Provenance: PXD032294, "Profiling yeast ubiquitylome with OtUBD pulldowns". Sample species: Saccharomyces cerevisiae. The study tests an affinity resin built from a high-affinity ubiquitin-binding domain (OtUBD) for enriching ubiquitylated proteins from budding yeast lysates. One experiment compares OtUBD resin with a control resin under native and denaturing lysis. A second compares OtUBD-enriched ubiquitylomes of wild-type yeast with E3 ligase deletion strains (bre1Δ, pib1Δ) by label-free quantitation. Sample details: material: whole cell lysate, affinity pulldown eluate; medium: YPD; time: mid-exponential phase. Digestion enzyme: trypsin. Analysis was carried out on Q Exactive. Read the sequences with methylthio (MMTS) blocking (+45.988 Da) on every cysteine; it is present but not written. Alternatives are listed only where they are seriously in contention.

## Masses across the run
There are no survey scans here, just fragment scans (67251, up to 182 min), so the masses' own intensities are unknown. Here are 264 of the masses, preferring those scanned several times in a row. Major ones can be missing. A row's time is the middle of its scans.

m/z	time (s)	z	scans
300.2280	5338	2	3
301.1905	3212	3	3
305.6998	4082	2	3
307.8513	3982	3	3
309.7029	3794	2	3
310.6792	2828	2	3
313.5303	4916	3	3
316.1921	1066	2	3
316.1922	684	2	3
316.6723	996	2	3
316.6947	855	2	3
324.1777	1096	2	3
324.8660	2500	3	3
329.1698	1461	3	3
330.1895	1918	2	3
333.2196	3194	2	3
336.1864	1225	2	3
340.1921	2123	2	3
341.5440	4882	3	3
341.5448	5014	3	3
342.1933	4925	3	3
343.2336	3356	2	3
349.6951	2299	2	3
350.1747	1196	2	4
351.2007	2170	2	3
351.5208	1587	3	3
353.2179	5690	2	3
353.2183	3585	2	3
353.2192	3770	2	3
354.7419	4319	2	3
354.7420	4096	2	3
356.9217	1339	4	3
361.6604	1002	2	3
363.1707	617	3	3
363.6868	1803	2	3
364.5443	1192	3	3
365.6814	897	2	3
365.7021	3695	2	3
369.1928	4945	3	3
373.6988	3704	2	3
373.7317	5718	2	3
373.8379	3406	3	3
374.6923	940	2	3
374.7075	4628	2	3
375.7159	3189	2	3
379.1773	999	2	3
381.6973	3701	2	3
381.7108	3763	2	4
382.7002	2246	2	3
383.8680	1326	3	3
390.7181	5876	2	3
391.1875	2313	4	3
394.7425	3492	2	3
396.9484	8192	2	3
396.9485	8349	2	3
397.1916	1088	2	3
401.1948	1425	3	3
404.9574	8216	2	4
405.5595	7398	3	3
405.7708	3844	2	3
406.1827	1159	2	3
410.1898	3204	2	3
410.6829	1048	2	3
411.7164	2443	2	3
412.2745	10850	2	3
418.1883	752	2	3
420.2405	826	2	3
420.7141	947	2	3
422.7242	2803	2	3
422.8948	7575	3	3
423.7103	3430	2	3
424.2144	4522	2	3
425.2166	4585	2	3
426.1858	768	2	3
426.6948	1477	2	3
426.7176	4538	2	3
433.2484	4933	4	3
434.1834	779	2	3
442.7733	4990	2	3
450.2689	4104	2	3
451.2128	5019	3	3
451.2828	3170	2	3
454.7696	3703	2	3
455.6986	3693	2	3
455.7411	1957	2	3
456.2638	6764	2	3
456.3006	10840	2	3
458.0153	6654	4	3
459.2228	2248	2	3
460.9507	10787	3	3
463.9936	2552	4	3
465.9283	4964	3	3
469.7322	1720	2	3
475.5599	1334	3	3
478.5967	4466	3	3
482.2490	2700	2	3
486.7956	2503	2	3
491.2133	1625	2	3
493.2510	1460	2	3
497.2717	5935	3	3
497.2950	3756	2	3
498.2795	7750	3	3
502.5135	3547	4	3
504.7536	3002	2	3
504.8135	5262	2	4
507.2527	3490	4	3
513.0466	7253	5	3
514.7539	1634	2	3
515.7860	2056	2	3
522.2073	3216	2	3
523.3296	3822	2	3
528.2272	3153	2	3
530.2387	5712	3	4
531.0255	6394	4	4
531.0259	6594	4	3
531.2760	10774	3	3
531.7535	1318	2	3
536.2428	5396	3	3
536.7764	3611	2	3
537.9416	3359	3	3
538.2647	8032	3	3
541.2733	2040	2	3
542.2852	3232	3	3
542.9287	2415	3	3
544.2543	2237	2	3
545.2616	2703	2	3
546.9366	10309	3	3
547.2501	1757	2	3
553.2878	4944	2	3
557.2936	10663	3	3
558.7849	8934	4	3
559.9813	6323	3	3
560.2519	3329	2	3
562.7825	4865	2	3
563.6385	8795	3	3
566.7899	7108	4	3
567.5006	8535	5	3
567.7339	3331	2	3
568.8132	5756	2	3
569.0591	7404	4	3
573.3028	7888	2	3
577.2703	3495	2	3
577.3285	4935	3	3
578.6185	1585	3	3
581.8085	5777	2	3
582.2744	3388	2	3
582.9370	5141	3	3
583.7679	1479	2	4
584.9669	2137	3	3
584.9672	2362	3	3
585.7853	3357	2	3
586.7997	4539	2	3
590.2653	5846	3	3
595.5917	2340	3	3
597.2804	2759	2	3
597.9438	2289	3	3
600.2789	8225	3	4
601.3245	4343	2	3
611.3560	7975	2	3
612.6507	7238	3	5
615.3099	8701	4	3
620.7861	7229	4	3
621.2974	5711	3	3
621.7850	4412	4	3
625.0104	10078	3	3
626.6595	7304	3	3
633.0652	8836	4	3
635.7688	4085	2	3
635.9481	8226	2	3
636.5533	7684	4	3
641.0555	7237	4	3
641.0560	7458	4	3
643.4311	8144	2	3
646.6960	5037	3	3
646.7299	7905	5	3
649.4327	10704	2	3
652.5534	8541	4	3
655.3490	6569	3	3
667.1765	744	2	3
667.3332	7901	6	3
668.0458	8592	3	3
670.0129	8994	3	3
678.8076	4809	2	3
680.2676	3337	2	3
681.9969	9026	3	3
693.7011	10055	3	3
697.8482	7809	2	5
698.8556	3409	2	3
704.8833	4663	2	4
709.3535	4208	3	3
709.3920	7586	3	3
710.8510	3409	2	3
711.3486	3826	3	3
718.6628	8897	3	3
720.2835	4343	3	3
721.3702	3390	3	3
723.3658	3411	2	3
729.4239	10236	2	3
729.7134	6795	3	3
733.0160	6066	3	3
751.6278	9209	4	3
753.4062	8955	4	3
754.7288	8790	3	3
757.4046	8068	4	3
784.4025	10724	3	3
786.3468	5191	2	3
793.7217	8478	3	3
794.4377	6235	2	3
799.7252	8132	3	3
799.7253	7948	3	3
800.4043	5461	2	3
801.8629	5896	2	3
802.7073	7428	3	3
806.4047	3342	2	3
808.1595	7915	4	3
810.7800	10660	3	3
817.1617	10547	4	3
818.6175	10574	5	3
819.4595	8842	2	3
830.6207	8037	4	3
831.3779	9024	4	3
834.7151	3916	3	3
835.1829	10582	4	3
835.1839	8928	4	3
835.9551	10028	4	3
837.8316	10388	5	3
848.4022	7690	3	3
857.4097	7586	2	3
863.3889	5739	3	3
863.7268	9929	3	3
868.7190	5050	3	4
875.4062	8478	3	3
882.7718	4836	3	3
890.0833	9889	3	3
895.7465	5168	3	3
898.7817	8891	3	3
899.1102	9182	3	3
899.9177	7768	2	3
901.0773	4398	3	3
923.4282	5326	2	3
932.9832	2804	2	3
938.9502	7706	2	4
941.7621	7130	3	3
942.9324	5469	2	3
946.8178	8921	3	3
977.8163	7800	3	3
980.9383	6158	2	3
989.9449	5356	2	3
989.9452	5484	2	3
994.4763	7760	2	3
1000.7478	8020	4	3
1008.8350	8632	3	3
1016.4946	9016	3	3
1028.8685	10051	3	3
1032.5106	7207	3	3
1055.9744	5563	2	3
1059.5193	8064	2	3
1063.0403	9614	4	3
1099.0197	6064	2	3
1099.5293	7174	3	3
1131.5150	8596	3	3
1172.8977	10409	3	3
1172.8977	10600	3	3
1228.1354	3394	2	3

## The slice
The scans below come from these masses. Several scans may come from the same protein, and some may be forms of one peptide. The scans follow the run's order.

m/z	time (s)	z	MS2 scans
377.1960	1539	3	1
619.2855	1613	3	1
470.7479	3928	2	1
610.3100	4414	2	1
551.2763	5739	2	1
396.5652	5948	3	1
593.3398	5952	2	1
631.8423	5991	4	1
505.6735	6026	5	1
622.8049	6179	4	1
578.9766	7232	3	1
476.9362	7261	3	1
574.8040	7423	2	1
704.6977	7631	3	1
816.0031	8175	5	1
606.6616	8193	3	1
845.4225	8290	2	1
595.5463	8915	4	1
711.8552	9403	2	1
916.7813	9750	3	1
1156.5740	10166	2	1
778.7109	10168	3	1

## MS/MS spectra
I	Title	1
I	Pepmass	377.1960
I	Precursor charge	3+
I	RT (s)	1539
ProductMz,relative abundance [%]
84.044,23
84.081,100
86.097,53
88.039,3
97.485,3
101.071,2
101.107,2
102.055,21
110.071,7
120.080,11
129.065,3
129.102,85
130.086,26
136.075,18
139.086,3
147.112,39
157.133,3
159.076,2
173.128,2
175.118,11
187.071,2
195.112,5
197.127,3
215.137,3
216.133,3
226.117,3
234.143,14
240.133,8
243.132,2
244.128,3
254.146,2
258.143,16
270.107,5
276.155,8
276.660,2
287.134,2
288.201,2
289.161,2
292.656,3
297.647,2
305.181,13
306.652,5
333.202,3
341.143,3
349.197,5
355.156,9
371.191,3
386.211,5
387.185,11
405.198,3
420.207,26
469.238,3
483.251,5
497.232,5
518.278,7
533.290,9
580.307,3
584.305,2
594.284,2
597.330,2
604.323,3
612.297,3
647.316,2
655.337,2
Top hit: [-17.0265]-QKDKELEEK
Reliability: almost certain
Source protein: MICOS complex subunit MIC60 (MIC60, P36112)
Fragment ions: 84.081 (imm. K-NH3); 129.102 (y1-H2O); 86.097 (imm. L/I); 147.112 (y1); 130.086 (y1-NH3); 84.044 (a1); 102.055 (imm. E); 258.143 (y2-H2O); 387.185 (y3-H2O); 355.156 (b3); 276.155 (y2); 240.133 (b2); 518.278 (y4); 306.652 (b5^2); 483.251 (b4); 405.198 (y3); 88.039 (imm. D); 612.297 (b5); 371.191 (parent-H2O^3); 594.284 (b5-H2O); 297.647 (b5-H2O^2); 101.107 (imm. K); 647.316 (y5); 101.071 (imm. Q)
Likely also present: KKPGDALDASK [z=3] - 234.143 (y2); 305.181 (y3); 420.207 (y4); 533.290 (y5); 597.330 (b6); 604.323 (y6)

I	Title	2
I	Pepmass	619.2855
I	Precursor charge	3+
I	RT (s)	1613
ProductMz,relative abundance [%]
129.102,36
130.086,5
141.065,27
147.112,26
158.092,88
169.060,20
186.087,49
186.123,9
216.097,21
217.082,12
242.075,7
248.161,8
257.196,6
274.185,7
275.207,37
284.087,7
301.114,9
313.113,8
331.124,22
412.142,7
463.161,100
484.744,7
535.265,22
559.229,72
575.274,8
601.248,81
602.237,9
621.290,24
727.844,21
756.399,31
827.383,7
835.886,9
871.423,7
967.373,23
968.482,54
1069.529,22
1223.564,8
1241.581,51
Top hit: NADTNVGDTPDHTQDKK
Reliability: almost certain
Source protein: ATP-dependent RNA helicase DOB1 (MTR4, P47047)
Fragment ions: 158.092 (a2); 968.482 (y8); 1241.581 (y11); 186.087 (b2); 275.207 (y2); 129.102 (y1-H2O); 756.399 (y6); 147.112 (y1); 621.290 (y11^2); 331.124 (int. DTN); 535.265 (y9^2); 1069.529 (y9); 216.097 (int. TN); 727.844 (y13^2); 169.060 (b2-NH3); 217.082 (int. DT); 835.886 (y15^2); 301.114 (b3); 1223.564 (y11-H2O); 313.113 (int. DTN-H2O); 484.744 (y8^2); 871.423 (y7); 284.087 (b3-NH3); 257.196 (y2-H2O); 130.086 (y1-NH3)

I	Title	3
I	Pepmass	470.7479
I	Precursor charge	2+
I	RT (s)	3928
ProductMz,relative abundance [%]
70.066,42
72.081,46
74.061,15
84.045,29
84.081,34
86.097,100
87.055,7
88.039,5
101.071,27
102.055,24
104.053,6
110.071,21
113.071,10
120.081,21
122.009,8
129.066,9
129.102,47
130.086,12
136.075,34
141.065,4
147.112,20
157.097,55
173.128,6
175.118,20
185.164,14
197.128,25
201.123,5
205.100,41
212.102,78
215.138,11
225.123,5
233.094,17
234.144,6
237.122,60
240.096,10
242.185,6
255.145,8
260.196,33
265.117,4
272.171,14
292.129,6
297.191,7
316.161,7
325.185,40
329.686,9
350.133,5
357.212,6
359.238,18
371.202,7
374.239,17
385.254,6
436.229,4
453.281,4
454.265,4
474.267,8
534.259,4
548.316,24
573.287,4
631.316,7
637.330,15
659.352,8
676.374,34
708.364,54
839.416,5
Top hit: TYQYLPR
Reliability: almost certain
Source protein: DNA primase large subunit (PRI2, P20457)
Fragment ions: 86.097 (imm. L/I); 237.122 (a2); 70.066 (imm. P); 136.075 (imm. Y); 676.374 (y5); 84.045 (imm. Q-NH3); 101.071 (imm. Q); 548.316 (y4); 175.118 (y1); 74.061 (a1); 272.171 (y2); 255.145 (y2-NH3); 659.352 (y5-NH3); 385.254 (y3); 265.117 (b2)
Likely also present: TMAYDLAR [z=2] - 233.094 (b2); 359.238 (y3); 474.267 (y4); 637.330 (y5); 708.364 (y6)

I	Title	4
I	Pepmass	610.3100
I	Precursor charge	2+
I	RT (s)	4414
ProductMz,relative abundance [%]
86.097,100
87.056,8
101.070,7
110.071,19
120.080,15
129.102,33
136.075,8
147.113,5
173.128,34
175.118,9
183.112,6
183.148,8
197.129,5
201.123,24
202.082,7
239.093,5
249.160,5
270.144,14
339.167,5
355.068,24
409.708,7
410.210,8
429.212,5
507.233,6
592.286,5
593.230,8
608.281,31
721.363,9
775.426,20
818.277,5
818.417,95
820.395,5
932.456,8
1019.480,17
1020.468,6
Top hit: LSSNPLTNSMR
Reliability: almost certain
Source protein: ATP-dependent RNA helicase DOB1 (MTR4, P47047)
Fragment ions: 86.097 (imm. L/I); 818.417 (y7); 173.128 (a2); 608.281 (y5); 201.123 (b2); 270.144 (b3-H2O); 175.118 (y1); 721.363 (y6); 87.056 (imm. N); 410.210 (y7^2 isotope); 932.456 (y8); 409.708 (y7^2); 202.082 (int. SN); 507.233 (y4); 183.112 (b2-H2O)

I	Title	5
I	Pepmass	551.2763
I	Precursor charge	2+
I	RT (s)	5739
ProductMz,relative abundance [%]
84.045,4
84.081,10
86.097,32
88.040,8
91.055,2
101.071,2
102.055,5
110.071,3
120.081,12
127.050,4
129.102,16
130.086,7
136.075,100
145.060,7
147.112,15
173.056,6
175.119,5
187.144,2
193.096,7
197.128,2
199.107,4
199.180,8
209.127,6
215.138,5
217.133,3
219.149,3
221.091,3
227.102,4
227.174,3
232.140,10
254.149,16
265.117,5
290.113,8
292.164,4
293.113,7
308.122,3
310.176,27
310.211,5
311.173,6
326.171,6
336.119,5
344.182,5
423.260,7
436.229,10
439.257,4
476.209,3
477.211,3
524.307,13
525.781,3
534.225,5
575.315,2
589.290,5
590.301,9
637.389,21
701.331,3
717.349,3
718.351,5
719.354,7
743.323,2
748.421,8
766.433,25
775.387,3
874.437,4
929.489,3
Top hit: DGYELTIYK
Reliability: almost certain
Source protein: Putative magnesium-dependent phosphatase YER134C (YER134C, P40081)
Fragment ions: 136.075 (imm. Y); 86.097 (imm. L/I); 310.176 (y2); 766.433 (y6); 637.389 (y5); 129.102 (y1-H2O); 147.112 (y1); 524.307 (y4); 84.081 (imm. K-NH3); 88.040 (a1); 748.421 (y6-H2O); 293.113 (int. YE); 193.096 (int. GY-CO); 130.086 (y1-NH3); 145.060 (a2); 423.260 (y3); 326.171 (int. ELT-H2O); 173.056 (b2); 265.117 (int. YE-CO); 336.119 (b3); 344.182 (int. ELT); 102.055 (imm. E); 215.138 (int. LT); 84.045 (imm. E-H2O); 292.164 (y2-H2O); 221.091 (int. GY); 929.489 (y7); 308.122 (a3); 197.128 (int. LT-H2O); 187.144 (int. LT-CO)

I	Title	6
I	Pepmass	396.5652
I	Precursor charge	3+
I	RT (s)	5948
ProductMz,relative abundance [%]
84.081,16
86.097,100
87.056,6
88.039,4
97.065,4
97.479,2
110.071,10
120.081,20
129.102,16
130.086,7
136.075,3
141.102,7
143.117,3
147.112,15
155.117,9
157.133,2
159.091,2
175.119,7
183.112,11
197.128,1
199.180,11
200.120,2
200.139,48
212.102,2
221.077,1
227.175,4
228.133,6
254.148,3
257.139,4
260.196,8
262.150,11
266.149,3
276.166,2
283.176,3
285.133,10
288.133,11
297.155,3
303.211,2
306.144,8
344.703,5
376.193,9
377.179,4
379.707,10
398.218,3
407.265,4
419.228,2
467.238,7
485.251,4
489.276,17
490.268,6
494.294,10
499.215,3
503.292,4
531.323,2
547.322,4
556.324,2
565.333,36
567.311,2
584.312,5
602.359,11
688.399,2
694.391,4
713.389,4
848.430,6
Top hit: HFISVILNSR picked at isotope +2
Reliability: almost certain
Source protein: Protein SDS24 (SDS24, P38314)
Fragment ions: 86.097 (imm. L/I); 120.081 (imm. F); 489.276 (y4); 262.150 (y2); 602.359 (y5); 285.133 (b2); 110.071 (imm. H); 376.193 (y3); 175.119 (y1); 467.238 (b4-H2O); 87.056 (imm. N); 584.312 (b5); 485.251 (b4); 257.139 (a2); 398.218 (b3); 556.324 (a5)

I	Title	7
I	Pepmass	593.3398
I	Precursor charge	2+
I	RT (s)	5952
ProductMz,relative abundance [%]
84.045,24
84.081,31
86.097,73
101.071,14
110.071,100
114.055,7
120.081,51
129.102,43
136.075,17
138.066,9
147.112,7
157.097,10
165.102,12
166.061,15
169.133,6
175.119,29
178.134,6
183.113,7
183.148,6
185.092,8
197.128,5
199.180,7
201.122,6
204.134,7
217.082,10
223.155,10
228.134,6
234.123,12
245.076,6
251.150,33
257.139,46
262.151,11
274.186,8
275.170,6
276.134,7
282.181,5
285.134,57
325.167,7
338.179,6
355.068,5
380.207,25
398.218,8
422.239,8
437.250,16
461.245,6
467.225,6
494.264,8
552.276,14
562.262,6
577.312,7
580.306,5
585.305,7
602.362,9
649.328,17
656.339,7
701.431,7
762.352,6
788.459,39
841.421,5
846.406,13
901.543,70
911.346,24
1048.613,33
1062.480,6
Top hit: HFISVILNSR
Reliability: almost certain
Source protein: Protein SDS24 (SDS24, P38314)
Fragment ions: 110.071 (imm. H); 86.097 (imm. L/I); 901.543 (y8); 285.134 (b2); 120.081 (imm. F); 257.139 (a2); 788.459 (y7); 1048.613 (y9); 175.119 (y1); 380.207 (b3-H2O); 262.151 (y2); 602.362 (y5); 398.218 (b3); 701.431 (y6); 183.113 (int. IS-H2O); 201.122 (int. IS); 228.134 (int. LN)

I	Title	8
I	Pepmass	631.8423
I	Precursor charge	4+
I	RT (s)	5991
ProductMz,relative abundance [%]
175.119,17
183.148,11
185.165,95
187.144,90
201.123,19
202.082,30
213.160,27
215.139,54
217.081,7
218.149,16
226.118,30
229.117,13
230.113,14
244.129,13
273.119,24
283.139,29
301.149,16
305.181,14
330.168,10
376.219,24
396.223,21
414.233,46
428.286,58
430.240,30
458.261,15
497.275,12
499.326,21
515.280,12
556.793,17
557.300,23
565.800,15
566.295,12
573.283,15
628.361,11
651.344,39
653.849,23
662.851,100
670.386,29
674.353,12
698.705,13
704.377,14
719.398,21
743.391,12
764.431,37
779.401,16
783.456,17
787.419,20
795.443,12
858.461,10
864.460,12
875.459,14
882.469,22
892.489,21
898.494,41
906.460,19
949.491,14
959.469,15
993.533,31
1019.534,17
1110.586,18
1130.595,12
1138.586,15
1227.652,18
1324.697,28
Top hit: GDKITLDTDKLPPHTQIFQAGTK
Reliability: almost certain
Source protein: Bifunctional purine biosynthetic protein ADE5,7 (ADE57, P07244)
Fragment ions: 662.851 (y12^2); 187.144 (int. IT-CO); 215.139 (int. IT); 414.233 (b4); 651.344 (y6); 764.431 (y7); 993.533 (y9); 283.139 (b3-H2O); 1324.697 (y12); 376.219 (y4); 557.300 (y10-H2O^2 isotope); 653.849 (y12-H2O^2); 882.469 (y16-H2O^2); 892.489 (y8); 719.398 (y13^2); 396.223 (b4-H2O); 201.123 (int. LD-CO); 1227.652 (y11); 1110.586 (b20^2); 556.793 (y10-H2O^2); 301.149 (b3); 959.469 (b9); 565.800 (y10^2); 458.261 (int. DKIT); 230.113 (int. TQ); 704.377 (y19^3); 305.181 (y3); 875.459 (y8-NH3); 229.117 (int. LD); 244.129 (y5-NH3^2); 1130.595 (y10); 674.353 (b18^3); 743.391 (b7); 515.280 (b5); 497.275 (y9^2); 628.361 (b6); 330.168 (int. TLD); 217.081 (int. DT)

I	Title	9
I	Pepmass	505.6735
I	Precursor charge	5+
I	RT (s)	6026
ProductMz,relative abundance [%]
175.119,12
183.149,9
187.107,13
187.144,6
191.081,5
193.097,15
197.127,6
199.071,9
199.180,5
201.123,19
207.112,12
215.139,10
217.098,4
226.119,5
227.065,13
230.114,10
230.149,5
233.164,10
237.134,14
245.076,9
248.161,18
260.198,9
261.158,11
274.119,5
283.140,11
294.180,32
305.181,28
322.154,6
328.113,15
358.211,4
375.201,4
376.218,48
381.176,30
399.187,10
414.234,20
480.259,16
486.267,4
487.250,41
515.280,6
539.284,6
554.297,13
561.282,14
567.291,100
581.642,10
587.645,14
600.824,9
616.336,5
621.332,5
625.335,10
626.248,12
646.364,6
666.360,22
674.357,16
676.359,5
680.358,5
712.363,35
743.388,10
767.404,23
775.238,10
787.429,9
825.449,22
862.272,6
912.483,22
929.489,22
Same neutral mass as scan 8, at another charge. The peaks in common include that scan's b4, b5, b7, b18^3, y3 and y4.
Top hit: GDKITLDTDKLPPHTQIFQAGTK
Reliability: highly likely
Source protein: Bifunctional purine biosynthetic protein ADE5,7 (ADE57, P07244)
Fragment ions: 376.218 (y4); 487.250 (y5-NH3); 305.181 (y3); 414.234 (b4); 248.161 (y2); 674.357 (b18^3); 587.645 (b16^3); 283.140 (b3-H2O); 625.335 (b17^3); 743.388 (b7); 230.114 (int. AGT); 600.824 (b11^2); 515.280 (b5); 230.149 (y2-H2O); 486.267 (y5-H2O); 358.211 (y4-H2O)

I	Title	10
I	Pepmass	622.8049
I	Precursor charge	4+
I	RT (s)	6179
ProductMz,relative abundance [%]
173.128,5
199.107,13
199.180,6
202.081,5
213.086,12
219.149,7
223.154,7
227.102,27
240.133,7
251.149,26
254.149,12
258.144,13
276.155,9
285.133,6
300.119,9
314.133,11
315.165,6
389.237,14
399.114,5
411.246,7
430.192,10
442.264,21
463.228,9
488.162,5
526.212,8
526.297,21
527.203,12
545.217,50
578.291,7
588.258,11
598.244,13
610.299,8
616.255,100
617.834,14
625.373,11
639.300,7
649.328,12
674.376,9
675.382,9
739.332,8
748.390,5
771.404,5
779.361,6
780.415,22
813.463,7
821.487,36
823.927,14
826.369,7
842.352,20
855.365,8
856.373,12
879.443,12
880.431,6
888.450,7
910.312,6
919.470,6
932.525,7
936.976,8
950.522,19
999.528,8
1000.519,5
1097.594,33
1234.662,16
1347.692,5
Top hit: KEGDDAPESPDIHFEPVVHLEK
Reliability: almost certain
Source protein: Ran-specific GTPase-activating protein 1 (YRB1, P41920)
Fragment ions: 616.255 (b6); 545.217 (b5); 821.487 (y7); 1097.594 (y9); 227.102 (int. PE); 251.149 (int. IH); 780.415 (y13^2); 526.297 (y4); 842.352 (b8); 950.522 (y8); 1234.662 (y10); 823.927 (y14^2); 389.237 (y3); 617.834 (y10^2); 199.107 (int. PE-CO); 258.144 (b2); 598.244 (b6-H2O); 879.443 (y15-H2O^2); 527.203 (b5-H2O); 213.086 (int. PD); 314.133 (int. PES); 588.258 (a6); 625.373 (y5); 430.192 (b4); 463.228 (int. PDIH); 675.382 (int. PVVHLE); 674.376 (y11^2); 276.155 (y2); 300.119 (b6-NH3^2); 526.212 (int. PESPD); 936.976 (y16^2); 610.299 (int. PDIHF); 932.525 (y8-H2O); 223.154 (int. IH-CO); 888.450 (y15^2); 240.133 (b2-H2O); 411.246 (y7^2); 639.300 (int. PESPDI); 315.165 (b3); 285.133 (int. HF); 771.404 (y13-H2O^2)

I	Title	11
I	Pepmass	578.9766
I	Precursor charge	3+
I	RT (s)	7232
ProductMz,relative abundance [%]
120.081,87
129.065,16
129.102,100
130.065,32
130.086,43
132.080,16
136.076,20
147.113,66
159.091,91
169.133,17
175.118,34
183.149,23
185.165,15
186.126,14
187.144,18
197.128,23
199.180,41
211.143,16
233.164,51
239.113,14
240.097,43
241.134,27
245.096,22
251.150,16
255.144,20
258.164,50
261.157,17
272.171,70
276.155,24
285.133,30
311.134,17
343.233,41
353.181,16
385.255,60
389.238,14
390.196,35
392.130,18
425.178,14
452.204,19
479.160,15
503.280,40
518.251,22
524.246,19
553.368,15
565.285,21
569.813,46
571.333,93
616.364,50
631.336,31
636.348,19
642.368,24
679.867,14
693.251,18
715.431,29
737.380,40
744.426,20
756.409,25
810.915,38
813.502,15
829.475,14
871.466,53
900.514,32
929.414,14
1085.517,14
Top hit: WQHIPLSQ[+0.9840]LIEQNK
Reliability: more likely than not
Could also be: LFDNTERDILQLEK picked at isotope +1 (less likely); WQHIPLSQLIEQNK picked at isotope +1 (less likely)
Source protein: Protein SDS24 (SDS24, P38314)
Fragment ions (top candidate): 129.102 (y1-H2O); 159.091 (imm. W); 147.113 (y1); 130.086 (y1-NH3); 631.336 (y5); 642.368 (y11^2); 518.251 (y4); 565.285 (b4); 744.426 (y6); 452.204 (b3); 261.157 (y2)

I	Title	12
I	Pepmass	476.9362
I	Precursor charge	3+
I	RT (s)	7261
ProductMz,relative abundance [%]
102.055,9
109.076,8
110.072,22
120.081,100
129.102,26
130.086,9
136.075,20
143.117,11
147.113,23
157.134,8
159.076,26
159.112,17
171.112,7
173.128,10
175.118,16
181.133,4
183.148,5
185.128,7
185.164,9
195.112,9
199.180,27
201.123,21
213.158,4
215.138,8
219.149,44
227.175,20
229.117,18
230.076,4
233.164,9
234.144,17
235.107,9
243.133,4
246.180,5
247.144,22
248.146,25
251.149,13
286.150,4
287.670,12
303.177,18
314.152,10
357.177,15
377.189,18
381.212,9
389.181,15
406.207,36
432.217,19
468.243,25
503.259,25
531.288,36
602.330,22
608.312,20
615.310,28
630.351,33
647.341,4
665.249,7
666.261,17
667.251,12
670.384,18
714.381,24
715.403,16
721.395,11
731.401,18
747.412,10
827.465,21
Top hit: KYNPVIVFSFSK
Reliability: almost certain
Source protein: ATP-dependent RNA helicase DOB1 (MTR4, P47047)
Fragment ions: 120.081 (imm. F); 406.207 (b3); 615.310 (y5); 129.102 (y1-H2O); 503.259 (b4); 468.243 (y4); 714.381 (y6); 147.113 (y1); 602.330 (b5); 827.465 (y7); 136.075 (imm. Y); 234.144 (y2); 389.181 (b3-NH3); 130.086 (y1-NH3); 381.212 (y3)

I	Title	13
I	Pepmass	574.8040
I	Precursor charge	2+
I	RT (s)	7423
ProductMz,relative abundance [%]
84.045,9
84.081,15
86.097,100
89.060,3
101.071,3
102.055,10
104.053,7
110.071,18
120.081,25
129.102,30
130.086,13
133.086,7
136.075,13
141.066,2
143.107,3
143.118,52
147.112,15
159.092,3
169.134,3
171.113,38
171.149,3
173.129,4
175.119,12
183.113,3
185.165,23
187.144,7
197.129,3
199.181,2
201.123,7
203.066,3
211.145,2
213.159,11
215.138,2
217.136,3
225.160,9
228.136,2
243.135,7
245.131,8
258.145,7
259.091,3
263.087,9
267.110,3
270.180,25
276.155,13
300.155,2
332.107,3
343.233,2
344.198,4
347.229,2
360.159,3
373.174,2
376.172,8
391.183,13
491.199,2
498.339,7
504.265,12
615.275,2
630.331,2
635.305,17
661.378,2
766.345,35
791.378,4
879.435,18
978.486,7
Top hit: GIVIMMIDEK
Reliability: almost certain
Source protein: ATP-dependent RNA helicase DOB1 (MTR4, P47047)
Fragment ions: 86.097 (imm. L/I); 143.118 (a2); 171.113 (b2); 766.345 (y6); 129.102 (y1-H2O); 270.180 (b3); 185.165 (int. IV-CO); 879.435 (y7); 635.305 (y5); 84.081 (imm. K-NH3); 147.112 (y1); 130.086 (y1-NH3); 276.155 (y2); 391.183 (y3); 504.265 (y4); 213.159 (int. IV); 102.055 (imm. E); 84.045 (imm. E-H2O); 263.087 (int. MM); 376.172 (int. IMM); 245.131 (int. IM); 258.145 (y2-H2O); 104.053 (imm. M); 344.198 (int. VIM); 217.136 (int. IM-CO); 360.159 (int. MID); 491.199 (int. MMID); 373.174 (y3-H2O)

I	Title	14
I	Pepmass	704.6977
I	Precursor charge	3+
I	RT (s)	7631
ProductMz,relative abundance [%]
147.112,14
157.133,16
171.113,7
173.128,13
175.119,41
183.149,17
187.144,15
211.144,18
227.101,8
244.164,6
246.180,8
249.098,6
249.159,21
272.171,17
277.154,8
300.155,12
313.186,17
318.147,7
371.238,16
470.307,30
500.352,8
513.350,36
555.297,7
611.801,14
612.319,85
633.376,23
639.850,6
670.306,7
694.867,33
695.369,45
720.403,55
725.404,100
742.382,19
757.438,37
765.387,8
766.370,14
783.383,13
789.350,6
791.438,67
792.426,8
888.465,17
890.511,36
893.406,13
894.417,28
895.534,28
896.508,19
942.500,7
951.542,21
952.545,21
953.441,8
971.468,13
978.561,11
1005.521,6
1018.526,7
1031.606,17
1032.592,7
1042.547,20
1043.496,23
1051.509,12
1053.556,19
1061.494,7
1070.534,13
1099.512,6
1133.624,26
Top hit: LPENESLSTVM[+15.9949]GILGSGVHR
Reliability: highly likely
Source protein: Protein SDS24 (SDS24, P38314)
Fragment ions: 725.404 (y7); 612.319 (y6); 175.119 (y1); 1042.547 (y10); 211.144 (b2); 183.149 (a2); 766.370 (b7-NH3); 1070.534 (b10); 783.383 (b7); 971.468 (b9); 555.297 (y5); 318.147 (int. M[+15.9949]GI); 670.306 (b6)

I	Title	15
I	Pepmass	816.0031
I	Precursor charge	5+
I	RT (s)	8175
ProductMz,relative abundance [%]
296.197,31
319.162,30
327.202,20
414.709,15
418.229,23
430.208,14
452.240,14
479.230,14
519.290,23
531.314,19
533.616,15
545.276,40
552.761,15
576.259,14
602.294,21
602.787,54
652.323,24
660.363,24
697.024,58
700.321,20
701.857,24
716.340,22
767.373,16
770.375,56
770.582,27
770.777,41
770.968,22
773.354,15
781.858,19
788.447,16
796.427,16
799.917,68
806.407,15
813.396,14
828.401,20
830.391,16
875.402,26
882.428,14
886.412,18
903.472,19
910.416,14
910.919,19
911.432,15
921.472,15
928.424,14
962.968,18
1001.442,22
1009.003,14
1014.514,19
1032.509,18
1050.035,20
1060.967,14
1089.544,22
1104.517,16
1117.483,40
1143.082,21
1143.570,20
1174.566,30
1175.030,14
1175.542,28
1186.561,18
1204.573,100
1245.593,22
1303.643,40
Top hit: unknown

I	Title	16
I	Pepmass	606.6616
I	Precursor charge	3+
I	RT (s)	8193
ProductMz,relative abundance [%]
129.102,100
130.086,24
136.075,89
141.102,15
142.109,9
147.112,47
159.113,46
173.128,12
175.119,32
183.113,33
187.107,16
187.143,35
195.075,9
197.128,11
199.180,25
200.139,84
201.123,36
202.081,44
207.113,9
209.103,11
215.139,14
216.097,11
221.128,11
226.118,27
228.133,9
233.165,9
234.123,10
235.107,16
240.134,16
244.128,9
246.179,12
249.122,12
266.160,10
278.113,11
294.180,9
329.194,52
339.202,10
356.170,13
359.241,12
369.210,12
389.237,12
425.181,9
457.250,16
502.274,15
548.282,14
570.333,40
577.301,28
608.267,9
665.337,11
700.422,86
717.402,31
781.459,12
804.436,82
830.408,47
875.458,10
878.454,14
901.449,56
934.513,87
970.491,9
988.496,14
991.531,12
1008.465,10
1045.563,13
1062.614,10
Top hit: [-17.0265]-QVVTHPANALSFLQPGR
Reliability: almost certain
Source protein: ATP-dependent RNA helicase DOB1 (MTR4, P47047)
Fragment ions: 804.436 (y7); 901.449 (b9); 329.194 (y3); 830.408 (b8); 570.333 (y5); 183.113 (a2); 175.119 (y1); 717.402 (y6); 457.250 (y4); 548.282 (b5); 339.202 (int. LQP)

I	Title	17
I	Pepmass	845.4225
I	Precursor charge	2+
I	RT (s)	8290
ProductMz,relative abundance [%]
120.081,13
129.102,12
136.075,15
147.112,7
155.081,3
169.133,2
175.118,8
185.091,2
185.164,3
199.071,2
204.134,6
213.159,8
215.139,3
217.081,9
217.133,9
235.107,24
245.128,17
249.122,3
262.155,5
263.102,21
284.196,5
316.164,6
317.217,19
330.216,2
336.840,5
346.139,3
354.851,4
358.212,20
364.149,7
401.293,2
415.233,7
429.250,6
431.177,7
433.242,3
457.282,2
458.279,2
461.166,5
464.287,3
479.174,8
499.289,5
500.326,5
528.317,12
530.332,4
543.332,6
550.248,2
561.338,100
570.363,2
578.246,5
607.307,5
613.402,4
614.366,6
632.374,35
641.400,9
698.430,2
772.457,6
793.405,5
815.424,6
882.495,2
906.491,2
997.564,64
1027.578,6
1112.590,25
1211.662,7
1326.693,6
Top hit: DFTDVDPQEIELIR
Reliability: almost certain
Source protein: ATP-dependent helicase HRQ1 (HRQ1, Q05549)
Fragment ions: 997.564 (y8); 1112.590 (y9); 235.107 (a2); 263.102 (b2); 120.081 (imm. F); 175.118 (y1); 479.174 (b4); 364.149 (b3); 431.177 (int. TDVD); 1211.662 (y10); 772.457 (y6); 1326.693 (y11); 499.289 (y8^2); 578.246 (b5); 461.166 (b4-H2O); 530.332 (y4); 346.139 (b3-H2O); 550.248 (a5); 882.495 (y7-H2O); 401.293 (y3)

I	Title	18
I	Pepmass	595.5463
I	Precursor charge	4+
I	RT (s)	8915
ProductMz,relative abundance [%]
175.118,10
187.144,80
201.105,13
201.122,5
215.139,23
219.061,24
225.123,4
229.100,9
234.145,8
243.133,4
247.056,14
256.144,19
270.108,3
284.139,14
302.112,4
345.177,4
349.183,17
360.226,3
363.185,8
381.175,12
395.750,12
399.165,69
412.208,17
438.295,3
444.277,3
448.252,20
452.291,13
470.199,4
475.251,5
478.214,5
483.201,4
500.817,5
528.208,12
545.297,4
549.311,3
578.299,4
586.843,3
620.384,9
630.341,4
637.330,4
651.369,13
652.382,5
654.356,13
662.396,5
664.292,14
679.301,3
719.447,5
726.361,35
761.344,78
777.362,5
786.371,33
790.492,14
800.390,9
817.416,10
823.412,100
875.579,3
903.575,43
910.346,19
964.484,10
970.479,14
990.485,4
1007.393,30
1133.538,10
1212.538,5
Top hit: KIIQHVALPWDAPCPWDESK
Reliability: almost certain
Source protein: Bifunctional purine biosynthetic protein ADE5,7 (ADE57, P07244)
Fragment ions: 761.344 (y6); 399.165 (int. PWD); 903.575 (b8); 1007.393 (y8); 910.346 (y7); 790.492 (b7); 664.292 (y5); 452.291 (b8^2); 651.369 (b11^2); 395.750 (b7^2); 381.175 (y6^2); 528.208 (int. PWDE); 620.384 (b5); 363.185 (y3); 234.145 (y2); 478.214 (y4); 500.817 (b9^2); 470.199 (int. PWDA); 345.177 (y3-H2O); 875.579 (a8)

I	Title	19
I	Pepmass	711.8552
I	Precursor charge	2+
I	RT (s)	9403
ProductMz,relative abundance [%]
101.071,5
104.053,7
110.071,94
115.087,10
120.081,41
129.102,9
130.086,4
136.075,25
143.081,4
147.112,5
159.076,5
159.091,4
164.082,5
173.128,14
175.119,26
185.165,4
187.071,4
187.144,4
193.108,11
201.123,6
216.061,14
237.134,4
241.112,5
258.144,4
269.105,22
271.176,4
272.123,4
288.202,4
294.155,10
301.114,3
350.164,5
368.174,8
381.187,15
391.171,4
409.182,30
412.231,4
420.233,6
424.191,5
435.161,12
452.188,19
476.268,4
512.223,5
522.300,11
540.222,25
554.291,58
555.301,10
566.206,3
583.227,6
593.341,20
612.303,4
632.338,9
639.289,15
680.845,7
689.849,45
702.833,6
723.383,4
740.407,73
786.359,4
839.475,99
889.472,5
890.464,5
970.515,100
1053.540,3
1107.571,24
Top hit: not identified

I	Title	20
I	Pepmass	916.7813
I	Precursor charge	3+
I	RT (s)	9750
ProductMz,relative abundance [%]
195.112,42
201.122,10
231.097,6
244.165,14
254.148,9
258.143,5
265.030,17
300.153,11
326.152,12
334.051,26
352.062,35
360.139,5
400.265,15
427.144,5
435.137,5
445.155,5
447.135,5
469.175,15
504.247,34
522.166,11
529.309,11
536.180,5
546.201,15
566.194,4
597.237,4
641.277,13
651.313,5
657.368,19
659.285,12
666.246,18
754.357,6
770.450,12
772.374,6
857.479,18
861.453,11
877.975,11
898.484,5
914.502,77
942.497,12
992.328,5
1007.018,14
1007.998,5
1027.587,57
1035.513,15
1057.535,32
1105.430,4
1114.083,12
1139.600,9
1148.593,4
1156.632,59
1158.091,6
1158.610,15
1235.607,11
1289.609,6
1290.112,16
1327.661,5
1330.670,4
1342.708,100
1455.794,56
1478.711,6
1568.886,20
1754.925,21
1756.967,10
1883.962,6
Top hit: AVCDSLTEEGEIIWELGSLQERPK
Reliability: almost certain
Source protein: Bifunctional purine biosynthetic protein ADE5,7 (ADE57, P07244)
Fragment ions: 1342.708 (y11); 914.502 (y8); 1156.632 (y10); 1027.587 (y9); 1455.794 (y12); 352.062 (int. CDS); 1057.535 (y18^2); 334.051 (int. CDS-H2O); 1754.925 (y15); 1568.886 (y13); 657.368 (y5); 857.479 (y7); 265.030 (int. CD); 1290.112 (y22^2 isotope); 400.265 (y3); 1007.018 (y17^2); 244.165 (y2); 770.450 (y6); 1114.083 (y19^2); 942.497 (y16^2); 529.309 (y4); 522.166 (b5); 300.153 (int. GEI); 877.975 (y15^2); 201.122 (int. SL); 1139.600 (y10-NH3); 231.097 (int. TE); 1883.962 (y16); 1289.609 (y22^2); 258.143 (int. LGS); 445.155 (int. EEGE); 360.139 (int. TEE); 435.137 (b4); 1148.593 (y20-H2O^2)

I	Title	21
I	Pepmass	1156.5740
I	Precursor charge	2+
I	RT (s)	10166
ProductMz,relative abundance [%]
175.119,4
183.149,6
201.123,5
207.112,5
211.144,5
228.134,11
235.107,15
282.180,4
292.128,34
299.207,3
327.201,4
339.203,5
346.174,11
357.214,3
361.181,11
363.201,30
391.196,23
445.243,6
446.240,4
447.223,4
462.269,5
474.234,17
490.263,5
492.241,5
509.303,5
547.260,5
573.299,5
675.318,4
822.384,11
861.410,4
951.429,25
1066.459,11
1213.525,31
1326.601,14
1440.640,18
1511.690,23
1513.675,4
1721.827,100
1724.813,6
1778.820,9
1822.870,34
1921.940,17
Top hit: YAGVVTPLANLFDEFQWGER
Reliability: almost certain
Source protein: Putative magnesium-dependent phosphatase YER134C (YER134C, P40081)
Fragment ions: 1721.827 (y14); 292.128 (b3); 1822.870 (y15); 1213.525 (y9); 363.201 (a4); 951.429 (y7); 1511.690 (y12); 391.196 (b4); 1440.640 (y11); 1921.940 (y16); 235.107 (b2); 1326.601 (y10); 1066.459 (y8); 228.134 (int. NL); 361.181 (y3); 822.384 (y6); 183.149 (int. PL-CO); 490.263 (b5); 201.123 (int. VT); 211.144 (int. PL); 509.303 (int. PLANL); 462.269 (a5); 547.260 (y4); 573.299 (b6-H2O); 207.112 (a2); 861.410 (y14^2); 446.240 (int. ANLF); 282.180 (int. PLA); 675.318 (y5); 327.201 (int. AGVV); 175.119 (y1); 357.214 (int. GVVT)

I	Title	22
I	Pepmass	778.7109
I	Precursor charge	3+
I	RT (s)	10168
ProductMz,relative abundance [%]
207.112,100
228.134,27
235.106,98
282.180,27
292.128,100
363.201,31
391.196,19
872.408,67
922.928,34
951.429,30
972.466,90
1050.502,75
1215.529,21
Top hit: YAGVVTPLANLFDEFQWGER with a sodium ion in place of a proton (+21.982 Da); the site is not settled
Reliability: about even
Source protein: Putative magnesium-dependent phosphatase YER134C (YER134C, P40081), if the peptide is right
Fragment ions: 207.112 (a2); 292.128 (b3); 235.106 (b2); 972.466 (y16^2); 1050.502 (y18^2); 872.408 (y14^2); 922.928 (y15^2); 363.201 (a4); 951.429 (y7); 228.134 (int. NL); 282.180 (int. PLA); 391.196 (b4)

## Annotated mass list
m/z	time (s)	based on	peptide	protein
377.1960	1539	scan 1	[-17.0265]-QKDKELEEK	MIC60
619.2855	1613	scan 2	NADTNVGDTPDHTQDKK	MTR4
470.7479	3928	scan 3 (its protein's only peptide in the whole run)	TYQYLPR	PRI2 (rests on one peptide)
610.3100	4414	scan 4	LSSNPLTNSMR	MTR4
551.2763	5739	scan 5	DGYELTIYK	YER134C
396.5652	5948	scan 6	HFISVILNSR picked at isotope +2	SDS24
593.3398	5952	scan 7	HFISVILNSR	SDS24
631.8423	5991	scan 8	GDKITLDTDKLPPHTQIFQAGTK	ADE57
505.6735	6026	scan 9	GDKITLDTDKLPPHTQIFQAGTK	ADE57
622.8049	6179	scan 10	KEGDDAPESPDIHFEPVVHLEK	YRB1
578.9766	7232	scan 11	WQHIPLSQ[+0.9840]LIEQNK (uncertain)	SDS24
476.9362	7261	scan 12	KYNPVIVFSFSK	MTR4
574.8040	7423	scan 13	GIVIMMIDEK	MTR4
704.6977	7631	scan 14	LPENESLSTVM[+15.9949]GILGSGVHR	SDS24
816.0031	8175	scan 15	unknown	-
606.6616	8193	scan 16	[-17.0265]-QVVTHPANALSFLQPGR	MTR4
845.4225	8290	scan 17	DFTDVDPQEIELIR	HRQ1
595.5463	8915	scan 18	KIIQHVALPWDAPCPWDESK	ADE57
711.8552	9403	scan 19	unknown	-
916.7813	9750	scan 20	AVCDSLTEEGEIIWELGSLQERPK	ADE57
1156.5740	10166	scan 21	YAGVVTPLANLFDEFQWGER	YER134C
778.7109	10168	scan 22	YAGVVTPLANLFDEFQWGER + a sodium ion in place of a proton (+21.982 Da) (site open) (only a guess)	YER134C, if the peptide is right

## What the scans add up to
- Scans 2, 4, 12, 13 and 16: 5 peptides of ATP-dependent RNA helicase DOB1 (MTR4, P47047). These scans cover residues 26-42, 405-416, 553-562, 662-678 and 835-845 of its 1073 residues.
- Scans 5 and 21: 2 peptides of Putative magnesium-dependent phosphatase YER134C (YER134C, P40081). These scans cover residues 46-54 and 93-112 of its 178 residues. Scan 22 may belong here too.
- Scans 6, 7, 11 and 14: 3 peptides of Protein SDS24 (SDS24, P38314). These scans cover residues 105-118, 207-226 and 349-358 of its 527 residues.
- Scans 8, 9, 18 and 20: 3 peptides of Bifunctional purine biosynthetic protein ADE5,7 (ADE57, P07244). These scans cover residues 363-385, 647-666 and 765-788 of its 802 residues.